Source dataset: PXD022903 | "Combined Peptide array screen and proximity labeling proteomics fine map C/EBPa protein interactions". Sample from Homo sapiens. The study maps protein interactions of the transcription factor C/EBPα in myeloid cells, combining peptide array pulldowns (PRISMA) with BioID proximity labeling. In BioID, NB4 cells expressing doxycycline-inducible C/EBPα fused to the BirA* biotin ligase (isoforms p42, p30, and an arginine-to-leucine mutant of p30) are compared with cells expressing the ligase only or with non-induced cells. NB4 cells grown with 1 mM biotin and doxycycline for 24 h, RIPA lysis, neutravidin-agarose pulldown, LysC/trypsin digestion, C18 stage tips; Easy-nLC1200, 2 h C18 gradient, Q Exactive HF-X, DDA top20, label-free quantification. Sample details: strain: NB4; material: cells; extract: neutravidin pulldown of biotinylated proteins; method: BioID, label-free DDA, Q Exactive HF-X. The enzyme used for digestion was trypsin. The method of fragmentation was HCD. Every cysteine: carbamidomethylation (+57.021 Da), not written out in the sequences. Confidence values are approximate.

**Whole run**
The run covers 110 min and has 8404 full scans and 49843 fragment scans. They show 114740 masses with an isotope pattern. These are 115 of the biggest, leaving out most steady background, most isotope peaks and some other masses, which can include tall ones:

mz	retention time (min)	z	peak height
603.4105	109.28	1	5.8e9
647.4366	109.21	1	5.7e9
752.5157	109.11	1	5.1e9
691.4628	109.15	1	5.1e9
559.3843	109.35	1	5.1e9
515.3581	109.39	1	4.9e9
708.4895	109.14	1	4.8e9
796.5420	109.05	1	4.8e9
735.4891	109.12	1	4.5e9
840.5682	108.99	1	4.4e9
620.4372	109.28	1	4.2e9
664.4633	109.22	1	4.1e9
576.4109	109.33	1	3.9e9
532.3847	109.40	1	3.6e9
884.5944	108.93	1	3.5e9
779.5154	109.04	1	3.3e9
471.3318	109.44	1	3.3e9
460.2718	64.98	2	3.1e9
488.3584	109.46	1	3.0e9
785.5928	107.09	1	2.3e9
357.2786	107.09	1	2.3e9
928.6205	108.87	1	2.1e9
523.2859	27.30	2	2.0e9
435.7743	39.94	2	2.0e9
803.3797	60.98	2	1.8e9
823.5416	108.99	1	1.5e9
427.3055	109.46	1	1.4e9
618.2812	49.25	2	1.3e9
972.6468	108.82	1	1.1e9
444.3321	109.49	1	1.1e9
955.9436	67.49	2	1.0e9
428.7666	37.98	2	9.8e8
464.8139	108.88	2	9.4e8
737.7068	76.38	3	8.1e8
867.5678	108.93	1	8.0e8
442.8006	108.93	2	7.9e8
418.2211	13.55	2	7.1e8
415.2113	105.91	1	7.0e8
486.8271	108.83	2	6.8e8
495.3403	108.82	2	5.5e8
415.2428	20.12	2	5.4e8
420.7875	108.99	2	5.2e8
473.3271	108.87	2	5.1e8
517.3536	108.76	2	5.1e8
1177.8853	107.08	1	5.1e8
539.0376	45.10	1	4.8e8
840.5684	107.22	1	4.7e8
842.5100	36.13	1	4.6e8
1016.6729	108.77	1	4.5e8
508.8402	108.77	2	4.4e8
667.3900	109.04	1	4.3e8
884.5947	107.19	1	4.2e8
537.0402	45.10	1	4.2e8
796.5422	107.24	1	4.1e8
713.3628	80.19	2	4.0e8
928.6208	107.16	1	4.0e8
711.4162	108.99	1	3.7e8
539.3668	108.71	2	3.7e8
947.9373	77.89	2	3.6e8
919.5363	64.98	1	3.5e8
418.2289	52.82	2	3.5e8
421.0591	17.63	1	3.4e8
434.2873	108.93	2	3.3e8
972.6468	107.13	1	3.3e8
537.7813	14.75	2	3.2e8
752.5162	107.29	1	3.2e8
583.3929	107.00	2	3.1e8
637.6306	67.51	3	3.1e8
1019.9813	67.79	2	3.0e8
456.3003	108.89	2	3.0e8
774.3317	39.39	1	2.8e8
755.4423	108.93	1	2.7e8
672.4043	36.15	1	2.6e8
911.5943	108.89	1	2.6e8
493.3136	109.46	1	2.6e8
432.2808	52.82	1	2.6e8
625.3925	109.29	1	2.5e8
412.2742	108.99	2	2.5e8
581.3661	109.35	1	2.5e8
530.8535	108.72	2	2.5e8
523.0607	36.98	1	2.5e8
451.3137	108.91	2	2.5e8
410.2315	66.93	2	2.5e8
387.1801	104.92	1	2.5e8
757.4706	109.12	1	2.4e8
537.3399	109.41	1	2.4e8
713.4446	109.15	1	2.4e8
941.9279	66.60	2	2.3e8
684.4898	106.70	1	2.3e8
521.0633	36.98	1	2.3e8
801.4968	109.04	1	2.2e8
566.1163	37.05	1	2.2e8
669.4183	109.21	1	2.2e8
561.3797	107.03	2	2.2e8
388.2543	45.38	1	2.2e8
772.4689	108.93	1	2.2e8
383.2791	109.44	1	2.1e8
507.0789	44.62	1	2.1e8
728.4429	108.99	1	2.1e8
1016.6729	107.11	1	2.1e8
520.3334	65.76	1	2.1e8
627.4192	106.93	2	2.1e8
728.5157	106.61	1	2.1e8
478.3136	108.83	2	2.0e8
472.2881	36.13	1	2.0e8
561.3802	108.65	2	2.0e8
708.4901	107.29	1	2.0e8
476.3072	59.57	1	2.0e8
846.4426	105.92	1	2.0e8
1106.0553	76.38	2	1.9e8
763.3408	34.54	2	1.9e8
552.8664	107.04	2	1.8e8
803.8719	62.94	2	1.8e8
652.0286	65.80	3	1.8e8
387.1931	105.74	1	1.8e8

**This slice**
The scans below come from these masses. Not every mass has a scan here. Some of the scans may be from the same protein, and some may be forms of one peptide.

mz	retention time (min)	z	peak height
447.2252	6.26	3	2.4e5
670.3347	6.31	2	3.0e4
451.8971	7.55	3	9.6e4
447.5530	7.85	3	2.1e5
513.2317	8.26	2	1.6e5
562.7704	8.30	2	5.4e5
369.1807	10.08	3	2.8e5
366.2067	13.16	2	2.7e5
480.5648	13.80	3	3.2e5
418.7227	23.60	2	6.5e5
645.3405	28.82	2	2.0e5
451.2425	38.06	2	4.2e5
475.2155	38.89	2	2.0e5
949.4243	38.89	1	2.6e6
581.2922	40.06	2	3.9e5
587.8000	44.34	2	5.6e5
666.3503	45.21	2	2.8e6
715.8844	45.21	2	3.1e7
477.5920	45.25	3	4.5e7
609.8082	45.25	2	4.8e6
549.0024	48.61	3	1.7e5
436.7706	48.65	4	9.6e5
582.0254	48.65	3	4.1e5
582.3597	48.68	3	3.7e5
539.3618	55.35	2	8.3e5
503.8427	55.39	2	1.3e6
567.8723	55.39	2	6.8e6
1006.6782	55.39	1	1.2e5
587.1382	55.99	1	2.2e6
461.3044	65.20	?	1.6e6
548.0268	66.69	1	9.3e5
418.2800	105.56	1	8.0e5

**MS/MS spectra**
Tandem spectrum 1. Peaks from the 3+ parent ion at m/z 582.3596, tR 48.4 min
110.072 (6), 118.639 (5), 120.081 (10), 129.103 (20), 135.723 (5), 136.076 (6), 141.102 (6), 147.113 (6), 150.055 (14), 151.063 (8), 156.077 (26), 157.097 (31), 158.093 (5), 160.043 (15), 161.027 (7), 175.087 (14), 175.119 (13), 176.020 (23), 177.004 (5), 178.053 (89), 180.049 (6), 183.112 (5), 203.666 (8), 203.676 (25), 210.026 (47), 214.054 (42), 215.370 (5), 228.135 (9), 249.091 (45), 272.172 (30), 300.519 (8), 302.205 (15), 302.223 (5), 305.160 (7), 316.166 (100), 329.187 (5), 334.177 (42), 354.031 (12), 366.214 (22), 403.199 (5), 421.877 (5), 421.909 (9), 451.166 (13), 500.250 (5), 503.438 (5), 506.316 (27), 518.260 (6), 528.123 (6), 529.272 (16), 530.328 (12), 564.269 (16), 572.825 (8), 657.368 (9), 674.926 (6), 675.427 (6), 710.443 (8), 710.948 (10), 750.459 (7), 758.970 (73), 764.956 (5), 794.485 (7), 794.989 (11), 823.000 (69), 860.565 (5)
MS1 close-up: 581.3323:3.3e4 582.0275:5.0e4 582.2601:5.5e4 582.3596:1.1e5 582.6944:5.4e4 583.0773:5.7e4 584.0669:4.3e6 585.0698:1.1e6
Annotated peaks:
175.12 y1 +R
272.17 y2 +P
529.27 y4 +QE
657.37 y5 +K
329.19 y5++
674.93 y11++
710.44 y12++ +A
758.97 y13++ +P
506.32 y13+++
794.49 y14++ +A
823.00 y15++ +G
157.10 b2 +VG
228.14 b3 +A
158.09 y1-NH3
750.46 y13-NH3++
129.10 a2
675.43 y11++ isotope
710.95 y12++ isotope
794.99 y14++ isotope
Leading candidate: VGAPALRPLVIKQEPR picked at isotope +1 - 99%
Protein: CCAAT/enhancer-binding protein alpha (CEBPA, P49715)

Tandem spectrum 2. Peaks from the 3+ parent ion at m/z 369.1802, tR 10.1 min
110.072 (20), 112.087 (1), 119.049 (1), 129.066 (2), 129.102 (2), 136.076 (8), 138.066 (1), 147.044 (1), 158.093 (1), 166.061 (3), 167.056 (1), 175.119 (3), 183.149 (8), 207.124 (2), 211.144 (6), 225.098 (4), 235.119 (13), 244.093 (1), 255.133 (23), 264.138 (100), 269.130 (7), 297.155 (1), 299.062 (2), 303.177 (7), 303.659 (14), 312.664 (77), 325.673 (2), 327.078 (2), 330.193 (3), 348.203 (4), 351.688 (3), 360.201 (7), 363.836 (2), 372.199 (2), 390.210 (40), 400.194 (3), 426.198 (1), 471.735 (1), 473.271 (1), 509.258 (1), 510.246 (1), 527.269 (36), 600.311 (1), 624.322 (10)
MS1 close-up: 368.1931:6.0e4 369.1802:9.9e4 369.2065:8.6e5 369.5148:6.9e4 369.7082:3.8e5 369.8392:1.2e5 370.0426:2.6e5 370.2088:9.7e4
Annotated peaks:
600.31 y5
471.74 y9++
129.10 y1-H2O
264.14 a3
244.09 internal GAD
110.07 imm. H
136.08 imm. Y
Leading candidate: YGADVHTQSK - 60%; else something else - 40%
Protein: GA-binding protein subunit beta-1 (GABPB1, Q06547), if the peptide is right

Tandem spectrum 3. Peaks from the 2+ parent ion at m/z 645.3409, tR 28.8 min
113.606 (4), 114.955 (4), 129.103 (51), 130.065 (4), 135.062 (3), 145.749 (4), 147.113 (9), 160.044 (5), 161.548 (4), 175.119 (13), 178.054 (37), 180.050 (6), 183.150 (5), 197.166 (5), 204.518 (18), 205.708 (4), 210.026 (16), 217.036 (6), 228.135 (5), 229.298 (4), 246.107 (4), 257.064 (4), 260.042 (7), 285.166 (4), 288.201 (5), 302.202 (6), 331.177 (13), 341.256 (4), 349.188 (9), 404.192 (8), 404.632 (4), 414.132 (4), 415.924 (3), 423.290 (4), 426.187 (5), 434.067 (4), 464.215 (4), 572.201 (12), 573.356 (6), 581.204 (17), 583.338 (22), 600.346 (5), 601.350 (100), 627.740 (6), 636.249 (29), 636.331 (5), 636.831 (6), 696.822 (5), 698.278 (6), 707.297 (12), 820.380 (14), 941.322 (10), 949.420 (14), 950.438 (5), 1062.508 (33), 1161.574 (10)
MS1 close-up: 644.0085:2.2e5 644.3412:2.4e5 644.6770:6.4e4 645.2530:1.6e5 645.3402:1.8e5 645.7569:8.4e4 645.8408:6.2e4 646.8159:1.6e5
Annotated peaks:
175.12 y1 +R
404.19 y3 +ND
707.30 y6 +TSD
820.38 y7 +L
949.42 y8 +E
1062.51 y9 +L
1161.57 y10 +V
341.26 b3 +KVL
636.33 precursor-H2O++
636.83 precursor-NH3++
Leading candidate: KVLELTSDNDR - 99%
Protein: CCAAT/enhancer-binding protein alpha (CEBPA, P49715)

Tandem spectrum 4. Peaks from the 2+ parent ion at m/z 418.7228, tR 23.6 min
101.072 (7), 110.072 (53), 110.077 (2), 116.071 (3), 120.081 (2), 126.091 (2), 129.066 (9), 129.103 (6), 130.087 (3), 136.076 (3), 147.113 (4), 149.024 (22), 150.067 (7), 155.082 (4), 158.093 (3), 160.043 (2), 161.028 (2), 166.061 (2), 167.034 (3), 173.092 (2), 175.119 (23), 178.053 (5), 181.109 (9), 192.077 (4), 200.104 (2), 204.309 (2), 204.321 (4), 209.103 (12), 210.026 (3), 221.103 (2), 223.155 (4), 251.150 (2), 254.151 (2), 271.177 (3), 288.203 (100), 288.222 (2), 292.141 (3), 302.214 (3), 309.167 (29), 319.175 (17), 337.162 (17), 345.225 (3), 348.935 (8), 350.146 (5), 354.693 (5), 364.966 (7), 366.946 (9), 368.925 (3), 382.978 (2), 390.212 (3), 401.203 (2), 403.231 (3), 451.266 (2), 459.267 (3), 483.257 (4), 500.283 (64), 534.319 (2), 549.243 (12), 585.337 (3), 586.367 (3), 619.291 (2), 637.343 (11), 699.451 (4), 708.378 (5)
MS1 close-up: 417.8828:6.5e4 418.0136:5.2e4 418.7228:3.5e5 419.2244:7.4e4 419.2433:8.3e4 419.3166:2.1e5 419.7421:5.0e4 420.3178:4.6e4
Annotated peaks:
175.12 y1 +R
288.20 y2 +L
403.23 y3 +D
500.28 y4 +P
637.34 y5 +H
319.18 y5++
708.38 y6 +A
354.69 y6++
390.21 y7++ +A
129.07 b2 +GA
200.10 b3 +A
337.16 b4 +H
549.24 b6 +PD
158.09 y1-NH3
271.18 y2-NH3
483.26 y4-NH3
101.07 a2
309.17 a4
181.11 internal AH-CO
209.10 internal AH
350.15 internal HPD
110.07 imm. H
Leading candidate: GAAHPDLR - 99%
Protein: CCAAT/enhancer-binding protein alpha (CEBPA, P49715)

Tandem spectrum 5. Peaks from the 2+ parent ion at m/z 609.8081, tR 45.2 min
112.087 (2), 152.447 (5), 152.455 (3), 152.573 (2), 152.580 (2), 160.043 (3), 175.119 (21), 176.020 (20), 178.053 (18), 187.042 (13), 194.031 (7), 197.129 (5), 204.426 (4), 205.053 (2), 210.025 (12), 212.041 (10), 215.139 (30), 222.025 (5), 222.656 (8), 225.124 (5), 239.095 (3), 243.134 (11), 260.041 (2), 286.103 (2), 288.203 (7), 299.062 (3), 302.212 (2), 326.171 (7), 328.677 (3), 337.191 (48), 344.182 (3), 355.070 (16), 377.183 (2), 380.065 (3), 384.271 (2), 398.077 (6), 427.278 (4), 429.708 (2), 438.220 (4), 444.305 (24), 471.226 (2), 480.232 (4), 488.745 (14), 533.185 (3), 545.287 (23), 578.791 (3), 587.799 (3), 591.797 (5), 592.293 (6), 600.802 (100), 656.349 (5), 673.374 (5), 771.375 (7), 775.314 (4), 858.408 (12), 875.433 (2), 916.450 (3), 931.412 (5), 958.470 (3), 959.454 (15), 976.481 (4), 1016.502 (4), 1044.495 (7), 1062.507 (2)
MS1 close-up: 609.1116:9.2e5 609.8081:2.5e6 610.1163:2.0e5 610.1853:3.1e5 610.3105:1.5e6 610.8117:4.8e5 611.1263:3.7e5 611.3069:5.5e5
Annotated peaks:
175.12 y1 +R
288.20 y2 +L
444.31 y3 +R
673.37 y5 +ND
337.19 y5++
875.43 y7 +SD
438.22 y7++
976.48 y8 +T
488.75 y8++
545.29 y9++ +L
243.13 b2 +EL
344.18 b3 +T
775.31 b7
931.41 b8 +R
1044.50 b9 +L
427.28 y3-NH3
656.35 y5-NH3
328.68 y5-NH3++
771.38 y6-NH3
858.41 y7-NH3
429.71 y7-NH3++
958.47 y8-H2O
959.45 y8-NH3
480.23 y8-NH3++
225.12 b2-H2O
326.17 b3-H2O
215.14 a2
1016.50 a9
600.80 precursor-H2O++
112.09 imm. R-NH3
Leading candidate: ELTSDNDRLR - 99%
Protein: CCAAT/enhancer-binding protein alpha (CEBPA, P49715)

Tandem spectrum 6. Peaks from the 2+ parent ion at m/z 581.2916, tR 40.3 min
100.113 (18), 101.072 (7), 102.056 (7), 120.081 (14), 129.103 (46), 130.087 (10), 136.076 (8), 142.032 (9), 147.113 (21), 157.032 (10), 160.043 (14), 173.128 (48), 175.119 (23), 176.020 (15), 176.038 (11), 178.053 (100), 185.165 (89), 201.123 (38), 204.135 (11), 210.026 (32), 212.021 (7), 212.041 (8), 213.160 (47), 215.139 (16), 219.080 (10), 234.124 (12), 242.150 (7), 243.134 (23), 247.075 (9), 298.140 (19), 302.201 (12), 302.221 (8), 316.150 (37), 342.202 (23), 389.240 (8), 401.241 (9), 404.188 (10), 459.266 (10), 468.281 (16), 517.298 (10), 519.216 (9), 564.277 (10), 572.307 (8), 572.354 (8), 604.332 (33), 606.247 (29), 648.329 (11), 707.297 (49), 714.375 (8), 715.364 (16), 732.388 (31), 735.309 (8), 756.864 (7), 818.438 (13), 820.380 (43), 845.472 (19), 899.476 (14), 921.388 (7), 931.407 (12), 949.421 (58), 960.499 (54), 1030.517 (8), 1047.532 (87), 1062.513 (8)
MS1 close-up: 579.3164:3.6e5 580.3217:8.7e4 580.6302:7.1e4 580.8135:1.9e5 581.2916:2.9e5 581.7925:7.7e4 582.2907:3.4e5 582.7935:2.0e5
Compared with scan 3, the neutral mass is about 128.10 Da lighter. Shared peaks include scan 3's y1, y3, y6, y7, y8 and y9. Shifted by that mass: scan 3's b3 to 213.16 (b2 here).
Annotated peaks:
175.12 y1 +R
404.19 y3 +ND
519.22 y4 +D
606.25 y5 +S
707.30 y6 +T
820.38 y7 +L
949.42 y8 +E
1062.51 y9 +L
213.16 b2 +VL
342.20 b3 +E
931.41 y8-H2O
185.17 a2
102.06 imm. E
Leading candidate: VLELTSDNDR - 99%
Protein: CCAAT/enhancer-binding protein alpha (CEBPA, P49715)

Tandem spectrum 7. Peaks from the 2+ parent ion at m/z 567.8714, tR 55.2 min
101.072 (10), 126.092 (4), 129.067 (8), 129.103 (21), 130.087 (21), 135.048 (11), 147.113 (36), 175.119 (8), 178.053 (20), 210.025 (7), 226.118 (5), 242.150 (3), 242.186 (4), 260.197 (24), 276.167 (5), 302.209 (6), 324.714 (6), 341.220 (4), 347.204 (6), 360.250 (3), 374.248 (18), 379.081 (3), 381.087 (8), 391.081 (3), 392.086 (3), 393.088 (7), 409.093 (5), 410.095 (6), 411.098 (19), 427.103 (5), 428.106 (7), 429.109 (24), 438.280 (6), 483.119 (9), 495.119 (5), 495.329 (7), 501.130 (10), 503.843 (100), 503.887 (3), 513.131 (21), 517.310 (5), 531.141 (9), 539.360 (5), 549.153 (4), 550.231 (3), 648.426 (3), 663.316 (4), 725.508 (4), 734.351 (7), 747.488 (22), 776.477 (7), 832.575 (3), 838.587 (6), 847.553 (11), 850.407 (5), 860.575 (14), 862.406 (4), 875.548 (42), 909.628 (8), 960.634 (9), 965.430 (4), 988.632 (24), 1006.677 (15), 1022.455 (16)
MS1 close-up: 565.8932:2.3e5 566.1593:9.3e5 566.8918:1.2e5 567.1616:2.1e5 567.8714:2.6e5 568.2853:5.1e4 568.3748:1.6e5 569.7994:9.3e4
Annotated peaks:
147.11 y1 +K
260.20 y2 +I
725.51 y6
838.59 y7 +L
909.63 y8 +A
1006.68 y9 +P
503.84 y9++
539.36 y10++ +A
129.07 b2 +GA
226.12 b3 +P
776.48 b8
875.55 b9 +V
438.28 b9++
988.63 b10 +I
129.10 y1-H2O
130.09 y1-NH3
242.19 y2-H2O
495.33 y9-NH3++
101.07 a2
847.55 a9
960.63 a10
Leading candidate: GAPALRPLVIK - 99%
Protein: CCAAT/enhancer-binding protein alpha (CEBPA, P49715)

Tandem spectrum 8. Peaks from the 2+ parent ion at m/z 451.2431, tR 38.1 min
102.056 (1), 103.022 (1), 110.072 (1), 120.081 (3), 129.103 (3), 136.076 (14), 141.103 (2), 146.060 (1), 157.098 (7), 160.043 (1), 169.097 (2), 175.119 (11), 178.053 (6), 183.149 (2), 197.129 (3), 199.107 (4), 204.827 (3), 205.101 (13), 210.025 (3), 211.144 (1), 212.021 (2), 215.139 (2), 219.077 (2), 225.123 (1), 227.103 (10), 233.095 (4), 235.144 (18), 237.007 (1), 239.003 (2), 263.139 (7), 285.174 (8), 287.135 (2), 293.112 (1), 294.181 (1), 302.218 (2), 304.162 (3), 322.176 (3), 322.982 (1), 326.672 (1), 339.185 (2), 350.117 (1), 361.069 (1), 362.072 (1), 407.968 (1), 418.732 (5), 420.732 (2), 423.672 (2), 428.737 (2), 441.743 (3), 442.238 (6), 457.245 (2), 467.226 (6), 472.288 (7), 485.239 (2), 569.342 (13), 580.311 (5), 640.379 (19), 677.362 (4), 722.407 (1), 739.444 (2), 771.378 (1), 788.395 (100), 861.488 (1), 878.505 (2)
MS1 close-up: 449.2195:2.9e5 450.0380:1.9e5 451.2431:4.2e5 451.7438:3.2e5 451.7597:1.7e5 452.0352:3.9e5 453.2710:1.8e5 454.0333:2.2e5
Annotated peaks:
175.12 y1 +R
304.16 y2 +E
467.23 y3 +Y
580.31 y4 +L
677.36 y5 +P
339.19 y5++
788.40 y6 +E[Dehydrated]
225.12 b2 +LE[Dehydrated]
322.18 b3 +P
287.14 y2-NH3
197.13 a2
294.18 a3
442.24 precursor-H2O++
183.15 internal PL-CO
211.14 internal PL
293.11 internal YE
485.24 internal E[Dehydrated]PLY
102.06 imm. E
136.08 imm. Y
Leading candidate: LE[Dehydrated]PLYER - 90%
Protein: CCAAT/enhancer-binding protein alpha (CEBPA, P49715)

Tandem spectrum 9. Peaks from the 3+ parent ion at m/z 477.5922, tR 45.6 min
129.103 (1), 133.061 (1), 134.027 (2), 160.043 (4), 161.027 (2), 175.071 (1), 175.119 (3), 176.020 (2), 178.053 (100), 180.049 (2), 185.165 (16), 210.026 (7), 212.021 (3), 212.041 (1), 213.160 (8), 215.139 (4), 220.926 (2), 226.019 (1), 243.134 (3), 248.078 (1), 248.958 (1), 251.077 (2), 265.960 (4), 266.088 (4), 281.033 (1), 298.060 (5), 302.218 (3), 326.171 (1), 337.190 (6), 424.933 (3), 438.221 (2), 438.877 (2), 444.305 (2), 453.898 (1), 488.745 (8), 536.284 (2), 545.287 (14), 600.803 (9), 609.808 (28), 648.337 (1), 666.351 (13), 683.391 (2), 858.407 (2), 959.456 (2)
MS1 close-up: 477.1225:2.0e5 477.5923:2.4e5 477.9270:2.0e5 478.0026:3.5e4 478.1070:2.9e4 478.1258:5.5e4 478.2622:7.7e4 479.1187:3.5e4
Relative to scan 5, the neutral mass is about 212.15 Da heavier. The two peak together, so the shorter may have broken off the longer in the ion source. Shared peaks include scan 5's y1, y3, y5++, y7++, y8++ and y9++.
Annotated peaks:
175.12 y1 +R
444.31 y3 +RL
337.19 y5++ +ND
438.22 y7++ +SD
488.75 y8++ +T
545.29 y9++ +L
609.81 y10++ +E
666.35 y11++ +L
213.16 b2 +VL
858.41 y7-NH3
959.46 y8-NH3
536.28 y9-H2O++
600.80 y10-H2O++
185.17 a2
Leading candidate: VLELTSDNDRLR - 99%
Protein: CCAAT/enhancer-binding protein alpha (CEBPA, P49715)

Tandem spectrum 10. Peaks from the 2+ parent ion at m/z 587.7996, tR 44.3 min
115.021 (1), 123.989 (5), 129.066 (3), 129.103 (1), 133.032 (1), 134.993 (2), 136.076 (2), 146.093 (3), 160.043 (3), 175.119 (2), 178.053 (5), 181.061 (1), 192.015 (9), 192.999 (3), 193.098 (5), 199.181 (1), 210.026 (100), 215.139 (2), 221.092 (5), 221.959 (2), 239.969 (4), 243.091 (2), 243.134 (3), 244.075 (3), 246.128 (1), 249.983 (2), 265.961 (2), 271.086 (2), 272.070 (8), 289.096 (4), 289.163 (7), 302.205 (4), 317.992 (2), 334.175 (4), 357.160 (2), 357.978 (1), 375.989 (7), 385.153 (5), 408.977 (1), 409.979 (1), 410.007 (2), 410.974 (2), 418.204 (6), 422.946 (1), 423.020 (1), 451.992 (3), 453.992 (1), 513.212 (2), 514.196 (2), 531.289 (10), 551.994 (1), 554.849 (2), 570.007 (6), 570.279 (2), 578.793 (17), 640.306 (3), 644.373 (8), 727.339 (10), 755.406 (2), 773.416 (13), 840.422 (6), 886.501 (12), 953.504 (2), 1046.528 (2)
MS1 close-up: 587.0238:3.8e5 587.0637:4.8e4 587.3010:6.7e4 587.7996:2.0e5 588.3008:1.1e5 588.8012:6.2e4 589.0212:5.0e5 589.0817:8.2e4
Annotated peaks:
175.12 y1 +R
289.16 y2 +N
418.20 y3 +E
531.29 y4 +I
644.37 y5 +I
773.42 y6 +E
886.50 y7 +I
1046.53 y8 +C
289.10 b2 +QC
755.41 y6-H2O
271.09 b2-H2O
272.07 b2-NH3
385.15 b3-NH3
513.21 b4-H2O
514.20 b4-NH3
578.79 precursor-H2O++
Leading candidate: QCIEIIENR - 99%
Protein: GA-binding protein subunit beta-1 (GABPB1, Q06547)

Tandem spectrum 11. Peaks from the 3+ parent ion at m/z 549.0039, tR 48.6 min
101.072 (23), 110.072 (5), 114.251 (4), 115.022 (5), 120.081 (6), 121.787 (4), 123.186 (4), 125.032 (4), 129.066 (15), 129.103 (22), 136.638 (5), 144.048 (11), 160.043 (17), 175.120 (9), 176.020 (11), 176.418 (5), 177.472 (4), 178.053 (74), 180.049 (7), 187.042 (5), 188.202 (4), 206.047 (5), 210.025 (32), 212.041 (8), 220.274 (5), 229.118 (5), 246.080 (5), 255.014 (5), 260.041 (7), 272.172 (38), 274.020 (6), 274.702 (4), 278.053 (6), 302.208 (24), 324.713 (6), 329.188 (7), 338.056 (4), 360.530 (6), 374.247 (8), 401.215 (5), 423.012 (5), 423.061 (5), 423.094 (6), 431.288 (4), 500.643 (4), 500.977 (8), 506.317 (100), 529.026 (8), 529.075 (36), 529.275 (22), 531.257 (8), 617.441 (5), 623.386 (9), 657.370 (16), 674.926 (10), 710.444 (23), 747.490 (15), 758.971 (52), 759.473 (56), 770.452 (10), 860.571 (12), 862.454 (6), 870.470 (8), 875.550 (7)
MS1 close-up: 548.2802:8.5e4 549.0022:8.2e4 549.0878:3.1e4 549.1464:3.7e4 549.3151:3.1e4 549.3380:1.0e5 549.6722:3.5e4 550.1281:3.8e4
Relative to scan 7, the neutral mass is about 510.26 Da heavier. Recurring here: scan 7's b2 and b9. Moved by the same mass, divided by the ion's charge: that scan's y1 to 657.37 (y5 here), y2 to 770.45 (y6 here), y9++ to 758.97 (y13++ here).
Annotated peaks:
175.12 y1 +R
272.17 y2 +P
401.22 y3 +E
529.28 y4 +Q
657.37 y5 +K
329.19 y5++
770.45 y6 +I
674.93 y11++
710.44 y12++ +A
758.97 y13++ +P
506.32 y13+++
129.07 b2 +GA
875.55 b9
101.07 a2
759.47 y13++ isotope
Leading candidate: GAPALRPLVIKQEPR - 99%
Protein: CCAAT/enhancer-binding protein alpha (CEBPA, P49715)

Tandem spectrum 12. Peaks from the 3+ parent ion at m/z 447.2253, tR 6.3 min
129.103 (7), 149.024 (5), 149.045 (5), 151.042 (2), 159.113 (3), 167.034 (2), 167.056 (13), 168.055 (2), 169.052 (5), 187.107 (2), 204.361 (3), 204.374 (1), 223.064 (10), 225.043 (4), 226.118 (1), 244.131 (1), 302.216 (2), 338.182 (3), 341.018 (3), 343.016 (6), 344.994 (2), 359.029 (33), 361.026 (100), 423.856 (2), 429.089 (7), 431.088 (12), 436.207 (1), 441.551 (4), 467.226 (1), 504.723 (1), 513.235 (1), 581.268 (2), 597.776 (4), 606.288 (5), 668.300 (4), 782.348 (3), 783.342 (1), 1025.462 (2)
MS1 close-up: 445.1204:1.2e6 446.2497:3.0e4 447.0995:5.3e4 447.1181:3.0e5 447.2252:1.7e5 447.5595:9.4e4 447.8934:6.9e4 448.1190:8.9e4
Annotated peaks:
338.18 y2 +YR
467.23 y3 +E
581.27 y4 +N
668.30 y5 +S
782.35 y6 +N
1025.46 y8 +DK
513.24 y8++
606.29 y10++ +SV
504.72 y8-NH3++
597.78 y10-NH3++
441.55 precursor-NH3+++
Leading candidate: KSVDKNSNEYR - 90%
Protein: CCAAT/enhancer-binding protein alpha (CEBPA, P49715)

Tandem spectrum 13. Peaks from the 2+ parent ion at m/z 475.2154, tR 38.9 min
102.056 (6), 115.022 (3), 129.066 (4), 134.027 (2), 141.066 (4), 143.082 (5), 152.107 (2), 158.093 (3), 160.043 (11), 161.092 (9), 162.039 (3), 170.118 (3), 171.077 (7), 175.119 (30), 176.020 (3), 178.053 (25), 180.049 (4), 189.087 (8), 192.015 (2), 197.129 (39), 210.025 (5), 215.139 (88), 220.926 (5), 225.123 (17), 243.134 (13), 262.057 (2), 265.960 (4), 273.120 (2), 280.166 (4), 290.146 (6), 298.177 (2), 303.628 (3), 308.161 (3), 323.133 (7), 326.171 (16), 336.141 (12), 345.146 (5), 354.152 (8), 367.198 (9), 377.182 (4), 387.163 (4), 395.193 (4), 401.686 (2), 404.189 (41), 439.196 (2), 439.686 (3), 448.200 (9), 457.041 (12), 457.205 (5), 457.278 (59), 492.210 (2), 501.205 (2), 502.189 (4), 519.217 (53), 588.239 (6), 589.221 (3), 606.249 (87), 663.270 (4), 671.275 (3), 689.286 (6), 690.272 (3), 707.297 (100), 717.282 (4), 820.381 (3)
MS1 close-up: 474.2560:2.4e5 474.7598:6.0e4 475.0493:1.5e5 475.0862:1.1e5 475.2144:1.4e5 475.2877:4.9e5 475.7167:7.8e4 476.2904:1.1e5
Compared with scan 6, this peptide measures about 212.15 Da lighter. Shared peaks include scan 6's y1, y3, y4, y5, y6 and y7.
Annotated peaks:
175.12 y1 +R
290.15 y2 +D
404.19 y3 +N
519.22 y4 +D
606.25 y5 +S
303.63 y5++
707.30 y6 +T
354.15 y6++
820.38 y7 +L
243.13 b2 +EL
158.09 y1-NH3
273.12 y2-NH3
387.16 y3-NH3
501.21 y4-H2O
502.19 y4-NH3
588.24 y5-H2O
589.22 y5-NH3
689.29 y6-H2O
690.27 y6-NH3
345.15 y6-H2O++
401.69 y7-H2O++
225.12 b2-H2O
326.17 b3-H2O
102.06 a1
215.14 a2
161.09 internal TS-CO
171.08 internal TS-H2O
189.09 internal TS
Leading candidate: ELTSDNDR - 99%
Protein: CCAAT/enhancer-binding protein alpha (CEBPA, P49715)

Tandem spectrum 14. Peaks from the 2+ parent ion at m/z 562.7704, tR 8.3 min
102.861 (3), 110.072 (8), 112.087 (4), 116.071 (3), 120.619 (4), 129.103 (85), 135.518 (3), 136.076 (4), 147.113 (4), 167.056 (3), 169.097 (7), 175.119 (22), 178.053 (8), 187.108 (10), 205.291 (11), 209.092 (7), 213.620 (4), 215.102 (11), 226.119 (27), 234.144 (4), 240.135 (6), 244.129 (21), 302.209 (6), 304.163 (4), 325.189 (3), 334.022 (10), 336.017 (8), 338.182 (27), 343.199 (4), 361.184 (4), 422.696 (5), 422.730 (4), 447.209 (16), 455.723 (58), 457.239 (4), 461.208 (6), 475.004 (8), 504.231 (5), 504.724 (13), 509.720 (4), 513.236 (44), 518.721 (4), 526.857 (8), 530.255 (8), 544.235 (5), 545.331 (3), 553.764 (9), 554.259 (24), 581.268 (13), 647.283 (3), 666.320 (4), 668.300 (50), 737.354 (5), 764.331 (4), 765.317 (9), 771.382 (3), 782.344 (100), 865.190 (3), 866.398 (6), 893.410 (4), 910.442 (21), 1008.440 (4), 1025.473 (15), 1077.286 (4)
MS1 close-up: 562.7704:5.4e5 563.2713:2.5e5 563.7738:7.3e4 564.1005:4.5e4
Against scan 12, this peptide measures about 215.13 Da lighter. Shared peaks include scan 12's y2, y4, y5, y6, y8 and y8++.
Annotated peaks:
175.12 y1 +R
338.18 y2 +Y
581.27 y4 +NE
668.30 y5 +S
782.34 y6 +N
910.44 y7 +K
455.72 y7++
1025.47 y8 +D
513.24 y8++
215.10 b2 +VD
343.20 b3 +K
457.24 b4 +N
764.33 y6-H2O
765.32 y6-NH3
893.41 y7-NH3
447.21 y7-NH3++
1008.44 y8-NH3
504.23 y8-H2O++
504.72 y8-NH3++
325.19 b3-H2O
187.11 a2
553.76 precursor-H2O++
554.26 precursor-NH3++
244.13 internal DK
112.09 imm. R-NH3
136.08 imm. Y
Leading candidate: VDKNSNEYR - 99%
Protein: CCAAT/enhancer-binding protein alpha (CEBPA, P49715)

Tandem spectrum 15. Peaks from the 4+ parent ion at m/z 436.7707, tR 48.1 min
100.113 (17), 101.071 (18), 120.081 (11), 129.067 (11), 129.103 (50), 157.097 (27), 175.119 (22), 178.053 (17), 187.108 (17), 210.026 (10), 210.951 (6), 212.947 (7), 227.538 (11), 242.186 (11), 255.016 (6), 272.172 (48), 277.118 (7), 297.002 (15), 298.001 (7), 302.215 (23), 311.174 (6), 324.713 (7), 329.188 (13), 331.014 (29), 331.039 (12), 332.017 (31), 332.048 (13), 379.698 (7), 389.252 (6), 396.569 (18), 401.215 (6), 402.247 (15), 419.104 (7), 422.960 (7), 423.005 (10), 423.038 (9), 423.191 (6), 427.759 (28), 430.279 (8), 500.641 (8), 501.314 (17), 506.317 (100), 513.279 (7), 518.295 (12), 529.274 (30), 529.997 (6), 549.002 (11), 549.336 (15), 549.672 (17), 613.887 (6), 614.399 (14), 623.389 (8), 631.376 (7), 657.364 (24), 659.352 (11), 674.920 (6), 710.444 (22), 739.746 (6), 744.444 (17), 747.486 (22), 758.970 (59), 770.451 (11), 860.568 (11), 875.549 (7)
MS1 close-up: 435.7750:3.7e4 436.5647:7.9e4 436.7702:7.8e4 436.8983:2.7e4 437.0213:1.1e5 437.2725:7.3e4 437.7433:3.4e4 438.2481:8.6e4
Relative to scan 11, the neutral mass is about 99.06 Da heavier. Shared peaks include scan 11's y4, y5, y5++, y6, y11++, y12++, y13++ and y13+++.
Annotated peaks:
175.12 y1 +R
272.17 y2 +P
401.22 y3 +E
529.27 y4 +Q
657.36 y5 +K
329.19 y5++
770.45 y6 +I
674.92 y11++
710.44 y12++ +A
758.97 y13++ +P
506.32 y13+++
530.00 y14+++ +A
549.00 y15+++ +G
157.10 b2 +VG
875.55 b9
129.10 a2
129.07 internal GA
101.07 imm. Q
549.34 y15+++ isotope
549.67 y15+++ 2nd isotope
Leading candidate: VGAPALRPLVIKQEPR - 99%
Protein: CCAAT/enhancer-binding protein alpha (CEBPA, P49715)
Likely interfering peptide: IKFEMEQNLR (3+, m/z 436.56): b2 242.19, b3 389.25, y3 402.25, b4 518.30, y5 659.35

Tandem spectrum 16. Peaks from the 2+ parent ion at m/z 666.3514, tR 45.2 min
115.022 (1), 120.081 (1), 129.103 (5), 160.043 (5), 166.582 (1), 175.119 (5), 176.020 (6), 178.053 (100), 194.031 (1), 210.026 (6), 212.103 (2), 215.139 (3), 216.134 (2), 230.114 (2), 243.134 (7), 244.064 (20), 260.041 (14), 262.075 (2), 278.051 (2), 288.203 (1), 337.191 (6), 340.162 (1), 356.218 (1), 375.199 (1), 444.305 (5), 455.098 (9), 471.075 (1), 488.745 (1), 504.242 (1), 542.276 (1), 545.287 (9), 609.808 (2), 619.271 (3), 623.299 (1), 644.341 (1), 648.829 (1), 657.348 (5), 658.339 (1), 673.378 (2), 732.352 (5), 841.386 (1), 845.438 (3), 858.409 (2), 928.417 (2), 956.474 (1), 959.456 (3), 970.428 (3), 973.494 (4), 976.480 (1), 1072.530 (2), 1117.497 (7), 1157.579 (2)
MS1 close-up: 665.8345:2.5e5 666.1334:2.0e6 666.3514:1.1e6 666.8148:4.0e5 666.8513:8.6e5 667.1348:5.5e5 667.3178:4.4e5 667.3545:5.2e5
Compared with scan 9, the neutral mass is about 99.07 Da lighter. The peaks in common include that scan's y1, y3, y5++, y8++, y9++ and y10++.
Annotated peaks:
175.12 y1 +R
288.20 y2 +L
444.31 y3 +R
673.38 y5 +ND
337.19 y5++
976.48 y8 +TSD
488.75 y8++
545.29 y9++ +L
609.81 y10++ +E
243.13 b2 +LE
356.22 b3 +L
1157.58 b10
858.41 y7-NH3
959.46 y8-NH3
1072.53 y9-NH3
215.14 a2
657.35 precursor-H2O++
Leading candidate: LELTSDNDRLR - 99%
Protein: CCAAT/enhancer-binding protein alpha (CEBPA, P49715)

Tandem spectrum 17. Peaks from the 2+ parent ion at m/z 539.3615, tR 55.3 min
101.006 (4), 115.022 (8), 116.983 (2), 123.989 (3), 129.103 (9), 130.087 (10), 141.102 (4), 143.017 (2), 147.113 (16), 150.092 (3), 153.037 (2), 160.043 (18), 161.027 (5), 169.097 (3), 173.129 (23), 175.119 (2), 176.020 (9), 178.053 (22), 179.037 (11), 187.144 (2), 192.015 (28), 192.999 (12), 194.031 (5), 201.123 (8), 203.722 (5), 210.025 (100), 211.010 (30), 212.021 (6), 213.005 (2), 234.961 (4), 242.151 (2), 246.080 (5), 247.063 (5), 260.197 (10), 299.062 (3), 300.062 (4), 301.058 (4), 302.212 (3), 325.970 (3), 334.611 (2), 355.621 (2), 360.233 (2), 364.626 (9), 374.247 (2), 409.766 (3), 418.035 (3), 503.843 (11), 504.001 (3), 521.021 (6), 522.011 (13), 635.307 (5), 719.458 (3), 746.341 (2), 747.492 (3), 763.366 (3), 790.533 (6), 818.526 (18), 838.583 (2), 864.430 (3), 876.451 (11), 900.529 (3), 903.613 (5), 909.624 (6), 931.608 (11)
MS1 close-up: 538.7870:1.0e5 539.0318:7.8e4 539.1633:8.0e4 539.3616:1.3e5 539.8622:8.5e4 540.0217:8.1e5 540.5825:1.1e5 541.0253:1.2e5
Against scan 7, the neutral mass is about 57.02 Da lighter. Recurring here: scan 7's y1, y2, y7, y8 and y9++. Shifted by that mass, divided by the ion's charge: scan 7's b3 to 169.10 (b2 here), b8 to 719.46 (b7 here), b9 to 818.53 (b8 here), b9++ to 409.77 (b8++ here), b10 to 931.61 (b9 here).
Annotated peaks:
147.11 y1 +K
260.20 y2 +I
838.58 y7
909.62 y8 +A
503.84 y9++ +P
169.10 b2 +AP
719.46 b7
360.23 b7++
818.53 b8 +V
409.77 b8++
931.61 b9 +I
129.10 y1-H2O
130.09 y1-NH3
141.10 a2
790.53 a8
903.61 a9
Leading candidate: APALRPLVIK - 99%
Protein: CCAAT/enhancer-binding protein alpha (CEBPA, P49715)

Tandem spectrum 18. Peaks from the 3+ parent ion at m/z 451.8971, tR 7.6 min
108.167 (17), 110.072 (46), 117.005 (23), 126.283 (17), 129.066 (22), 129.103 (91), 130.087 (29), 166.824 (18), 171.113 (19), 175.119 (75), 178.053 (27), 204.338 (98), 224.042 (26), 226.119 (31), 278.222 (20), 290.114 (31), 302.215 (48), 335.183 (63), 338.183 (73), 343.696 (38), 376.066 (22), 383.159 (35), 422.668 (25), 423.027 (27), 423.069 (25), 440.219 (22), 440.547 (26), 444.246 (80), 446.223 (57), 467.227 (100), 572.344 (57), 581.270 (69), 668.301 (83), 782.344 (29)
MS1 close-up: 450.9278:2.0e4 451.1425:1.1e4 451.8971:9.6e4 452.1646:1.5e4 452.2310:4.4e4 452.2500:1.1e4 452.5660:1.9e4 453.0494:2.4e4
Annotated peaks: -
Leading candidate: not identified

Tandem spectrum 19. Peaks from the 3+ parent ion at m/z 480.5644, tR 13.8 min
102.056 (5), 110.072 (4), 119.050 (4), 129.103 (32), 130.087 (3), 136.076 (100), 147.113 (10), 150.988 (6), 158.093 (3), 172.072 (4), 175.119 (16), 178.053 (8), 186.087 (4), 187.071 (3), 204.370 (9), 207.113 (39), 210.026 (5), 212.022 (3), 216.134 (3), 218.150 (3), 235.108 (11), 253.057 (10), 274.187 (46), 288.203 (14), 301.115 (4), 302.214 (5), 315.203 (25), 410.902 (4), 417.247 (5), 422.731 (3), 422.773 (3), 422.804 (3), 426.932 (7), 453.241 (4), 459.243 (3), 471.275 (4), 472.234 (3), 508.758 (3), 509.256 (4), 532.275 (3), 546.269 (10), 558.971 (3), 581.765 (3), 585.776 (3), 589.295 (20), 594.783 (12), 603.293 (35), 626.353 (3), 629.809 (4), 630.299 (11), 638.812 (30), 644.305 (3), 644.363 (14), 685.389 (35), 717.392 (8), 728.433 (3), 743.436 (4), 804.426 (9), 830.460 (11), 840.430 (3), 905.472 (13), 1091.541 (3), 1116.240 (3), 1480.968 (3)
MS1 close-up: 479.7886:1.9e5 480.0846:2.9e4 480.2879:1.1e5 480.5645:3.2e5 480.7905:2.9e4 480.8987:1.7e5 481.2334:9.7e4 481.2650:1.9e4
Annotated peaks:
175.12 y1 +R
288.20 y2 +L
417.25 y3 +E
532.28 y4 +D
589.30 y5 +G
717.39 y6 +K
804.43 y7 +S
905.47 y8 +T
453.24 y8++
1091.54 y10 +GE
546.27 y10++
603.29 y11++ +N
638.81 y12++ +A
235.11 b2 +YA
158.09 y1-NH3
508.76 y9-H2O++
594.78 y11-NH3++
629.81 y12-H2O++
630.30 y12-NH3++
207.11 a2
172.07 internal NG
186.09 internal AN
187.07 internal GE
216.13 internal SK
301.12 internal NGE
102.06 imm. E
136.08 imm. Y
Leading candidate: YANGETSKGDELR - 99%
Protein: Zinc finger MYM-type protein 3 (ZMYM3, Q14202)

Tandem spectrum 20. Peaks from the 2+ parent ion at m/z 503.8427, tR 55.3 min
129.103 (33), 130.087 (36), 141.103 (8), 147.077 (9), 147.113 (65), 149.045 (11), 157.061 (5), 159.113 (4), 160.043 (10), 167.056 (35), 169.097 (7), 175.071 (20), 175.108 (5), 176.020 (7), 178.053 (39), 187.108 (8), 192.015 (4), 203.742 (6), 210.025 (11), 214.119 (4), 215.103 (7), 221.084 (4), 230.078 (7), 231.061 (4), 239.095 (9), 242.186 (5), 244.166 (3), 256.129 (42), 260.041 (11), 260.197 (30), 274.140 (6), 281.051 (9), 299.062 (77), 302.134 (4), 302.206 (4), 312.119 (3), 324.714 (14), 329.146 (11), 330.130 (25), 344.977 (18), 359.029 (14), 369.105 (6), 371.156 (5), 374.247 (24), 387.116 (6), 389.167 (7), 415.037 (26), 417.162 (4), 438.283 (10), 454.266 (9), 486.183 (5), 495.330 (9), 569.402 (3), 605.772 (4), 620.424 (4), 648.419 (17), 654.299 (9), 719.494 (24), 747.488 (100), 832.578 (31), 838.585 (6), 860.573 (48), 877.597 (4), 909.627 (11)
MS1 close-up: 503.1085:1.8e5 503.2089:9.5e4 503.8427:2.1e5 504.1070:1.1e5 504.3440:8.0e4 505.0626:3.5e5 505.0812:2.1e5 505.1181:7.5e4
Relative to scan 17, the neutral mass is about 71.04 Da lighter. The peaks in common include scan 17's y1, y2, y7 and y8. Shifted by that mass, divided by the ion's charge: that scan's b7 to 648.42 (b6 here), b7++ to 324.71 (b6++ here), b8 to 747.49 (b7 here), b8++ to 374.25 (b7++ here), b9 to 860.57 (b8 here).
Annotated peaks:
147.11 y1 +K
260.20 y2 +I
569.40 y5 +PLV
838.59 y7 +LR
909.63 y8 +A
169.10 b2 +PA
438.28 b4 +LR
648.42 b6 +PL
324.71 b6++
747.49 b7 +V
374.25 b7++
860.57 b8 +I
129.10 y1-H2O
130.09 y1-NH3
242.19 y2-H2O
141.10 a2
620.42 a6
719.49 a7
832.58 a8
495.33 precursor-NH3++
Leading candidate: PALRPLVIK - 99%
Protein: CCAAT/enhancer-binding protein alpha (CEBPA, P49715)

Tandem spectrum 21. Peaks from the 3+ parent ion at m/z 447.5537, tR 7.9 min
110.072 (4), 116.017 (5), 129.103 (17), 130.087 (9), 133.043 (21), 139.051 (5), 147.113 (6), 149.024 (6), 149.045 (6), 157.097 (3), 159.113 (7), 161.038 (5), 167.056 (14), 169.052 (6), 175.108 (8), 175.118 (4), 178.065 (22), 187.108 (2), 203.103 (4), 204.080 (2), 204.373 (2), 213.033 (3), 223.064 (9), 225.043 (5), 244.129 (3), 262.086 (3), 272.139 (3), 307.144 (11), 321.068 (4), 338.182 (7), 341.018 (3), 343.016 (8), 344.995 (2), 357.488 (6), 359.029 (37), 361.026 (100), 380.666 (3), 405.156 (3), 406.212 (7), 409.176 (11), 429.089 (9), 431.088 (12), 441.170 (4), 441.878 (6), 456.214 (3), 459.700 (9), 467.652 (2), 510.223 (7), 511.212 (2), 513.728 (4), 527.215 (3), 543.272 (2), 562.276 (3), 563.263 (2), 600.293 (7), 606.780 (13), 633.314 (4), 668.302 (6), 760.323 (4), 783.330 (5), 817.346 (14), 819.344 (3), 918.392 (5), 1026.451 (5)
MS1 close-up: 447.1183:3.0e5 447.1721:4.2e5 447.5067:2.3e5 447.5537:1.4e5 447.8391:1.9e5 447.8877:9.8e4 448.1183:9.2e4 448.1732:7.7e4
Relative to scan 12, the neutral mass is about 0.99 Da heavier. Shared peaks include scan 12's y2 and y5. Moved by the same mass, divided by the ion's charge: that scan's y6 to 783.33, y8 to 1026.45, y8++ to 513.73, y10++ to 606.78.
Annotated peaks:
175.12 y1 +R
338.18 y2 +Y
668.30 y5 +SNE
783.33 y6 +N[Deamidated]
456.21 y7++ +K
1026.45 y8 +D
513.73 y8++
563.26 y9++ +V
606.78 y10++ +S
441.88 precursor-NH3+++
Leading candidate: KSVDKN[Deamidated]SNEYR - 90%
Protein: CCAAT/enhancer-binding protein alpha (CEBPA, P49715)

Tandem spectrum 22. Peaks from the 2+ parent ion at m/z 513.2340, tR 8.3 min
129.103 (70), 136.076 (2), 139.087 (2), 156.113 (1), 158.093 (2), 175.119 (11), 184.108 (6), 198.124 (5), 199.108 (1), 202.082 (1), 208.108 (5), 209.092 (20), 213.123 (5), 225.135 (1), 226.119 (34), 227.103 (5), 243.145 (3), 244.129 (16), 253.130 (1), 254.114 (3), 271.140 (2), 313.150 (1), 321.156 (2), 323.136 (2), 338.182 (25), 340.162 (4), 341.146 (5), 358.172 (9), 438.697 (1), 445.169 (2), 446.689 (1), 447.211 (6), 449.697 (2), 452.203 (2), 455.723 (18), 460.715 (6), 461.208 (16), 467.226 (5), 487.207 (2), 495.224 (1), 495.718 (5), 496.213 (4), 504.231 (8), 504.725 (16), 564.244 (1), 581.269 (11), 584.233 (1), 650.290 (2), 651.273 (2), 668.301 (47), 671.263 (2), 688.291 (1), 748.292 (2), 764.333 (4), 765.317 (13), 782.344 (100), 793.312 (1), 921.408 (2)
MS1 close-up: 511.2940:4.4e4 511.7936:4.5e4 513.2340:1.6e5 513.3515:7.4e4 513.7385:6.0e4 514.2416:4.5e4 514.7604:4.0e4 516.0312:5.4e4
Against scan 14, this peptide measures about 99.07 Da lighter. The peaks in common include scan 14's y1, y2, y4, y5, y6 and y7++. Moved by the same mass: scan 14's b3 to 244.13 (b2 here), b4 to 358.17 (b3 here).
Annotated peaks:
175.12 y1 +R
338.18 y2 +Y
467.23 y3 +E
581.27 y4 +N
668.30 y5 +S
782.34 y6 +N
455.72 y7++ +K
244.13 b2 +DK
358.17 b3 +N
688.29 b6 +SNE
158.09 y1-NH3
321.16 y2-NH3
564.24 y4-NH3
650.29 y5-H2O
651.27 y5-NH3
764.33 y6-H2O
765.32 y6-NH3
447.21 y7-NH3++
226.12 b2-H2O
227.10 b2-NH3
340.16 b3-H2O
341.15 b3-NH3
671.26 b6-NH3
504.23 precursor-H2O++
504.73 precursor-NH3++
202.08 internal NS
243.15 internal KN
445.17 internal NSNE
136.08 imm. Y
Leading candidate: DKNSNEYR - 90%
Protein: CCAAT/enhancer-binding protein alpha (CEBPA, P49715)

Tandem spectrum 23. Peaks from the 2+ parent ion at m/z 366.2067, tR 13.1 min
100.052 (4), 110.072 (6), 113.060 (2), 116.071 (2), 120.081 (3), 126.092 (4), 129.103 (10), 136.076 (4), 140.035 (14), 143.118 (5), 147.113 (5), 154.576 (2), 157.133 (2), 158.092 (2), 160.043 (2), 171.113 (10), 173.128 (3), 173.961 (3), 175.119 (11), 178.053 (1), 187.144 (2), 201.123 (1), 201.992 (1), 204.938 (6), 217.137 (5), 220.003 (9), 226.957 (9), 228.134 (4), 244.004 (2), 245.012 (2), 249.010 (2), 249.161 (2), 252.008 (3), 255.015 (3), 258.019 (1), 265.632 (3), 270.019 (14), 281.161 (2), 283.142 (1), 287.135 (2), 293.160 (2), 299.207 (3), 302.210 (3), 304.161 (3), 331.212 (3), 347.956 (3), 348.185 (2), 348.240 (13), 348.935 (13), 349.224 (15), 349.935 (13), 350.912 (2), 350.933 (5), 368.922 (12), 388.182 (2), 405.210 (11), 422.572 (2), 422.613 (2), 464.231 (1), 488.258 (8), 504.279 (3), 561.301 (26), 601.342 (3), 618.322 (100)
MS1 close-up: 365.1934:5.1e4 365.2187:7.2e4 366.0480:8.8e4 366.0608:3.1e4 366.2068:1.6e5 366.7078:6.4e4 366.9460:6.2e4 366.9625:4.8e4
Annotated peaks:
175.12 y1 +R
304.16 y2 +E
405.21 y3 +T
504.28 y4 +V
561.30 y5 +G
618.32 y6 +G
171.11 b2 +IG
228.13 b3 +G
158.09 y1-NH3
287.14 y2-NH3
388.18 y3-NH3
143.12 a2
173.13 internal VT-CO
201.12 internal VT
Leading candidate: IGGVTER - 99%
Protein: Fumarate hydratase, mitochondrial (FH, P07954)

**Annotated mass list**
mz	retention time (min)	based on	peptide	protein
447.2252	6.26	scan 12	KSVDKNSNEYR	CEBPA
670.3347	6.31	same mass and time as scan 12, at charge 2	KSVDKNSNEYR	CEBPA
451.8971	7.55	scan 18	no label	-
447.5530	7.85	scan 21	KSVDKN[Deamidated]SNEYR	CEBPA
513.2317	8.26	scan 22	DKNSNEYR	CEBPA
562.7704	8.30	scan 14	VDKNSNEYR	CEBPA
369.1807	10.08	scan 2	YGADVHTQSK (uncertain)	GABPB1, if the peptide is right
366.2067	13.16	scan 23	IGGVTER	FH
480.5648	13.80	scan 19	YANGETSKGDELR	ZMYM3
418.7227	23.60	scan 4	GAAHPDLR	CEBPA
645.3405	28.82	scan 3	KVLELTSDNDR	CEBPA
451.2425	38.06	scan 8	LE[Dehydrated]PLYER	CEBPA
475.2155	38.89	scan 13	ELTSDNDR	CEBPA
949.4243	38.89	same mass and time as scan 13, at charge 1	ELTSDNDR	CEBPA
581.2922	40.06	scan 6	VLELTSDNDR	CEBPA
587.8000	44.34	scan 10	QCIEIIENR	GABPB1
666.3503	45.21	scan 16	LELTSDNDRLR	CEBPA
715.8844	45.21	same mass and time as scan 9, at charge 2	VLELTSDNDRLR	CEBPA
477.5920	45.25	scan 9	VLELTSDNDRLR	CEBPA
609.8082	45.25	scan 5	ELTSDNDRLR	CEBPA
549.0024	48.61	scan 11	GAPALRPLVIKQEPR	CEBPA
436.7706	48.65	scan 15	VGAPALRPLVIKQEPR	CEBPA
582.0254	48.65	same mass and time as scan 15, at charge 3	VGAPALRPLVIKQEPR	CEBPA
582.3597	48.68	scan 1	VGAPALRPLVIKQEPR picked at isotope +1	CEBPA
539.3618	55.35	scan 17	APALRPLVIK	CEBPA
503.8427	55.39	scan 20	PALRPLVIK	CEBPA
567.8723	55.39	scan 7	GAPALRPLVIK	CEBPA
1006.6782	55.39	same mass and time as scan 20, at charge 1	PALRPLVIK	CEBPA
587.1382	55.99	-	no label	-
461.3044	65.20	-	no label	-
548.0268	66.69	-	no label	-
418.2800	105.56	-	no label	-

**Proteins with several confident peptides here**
- Scans 1, 3, 4, 5, 6, 7, 8, 9, 11, 12, 13, 14, 15, 16, 17, 20, 21 and 22: 16 peptides of CCAAT/enhancer-binding protein alpha (CEBPA, P49715). These scans cover residues 143-165, 257-264, 276-286 and 313-325 of its 358 residues.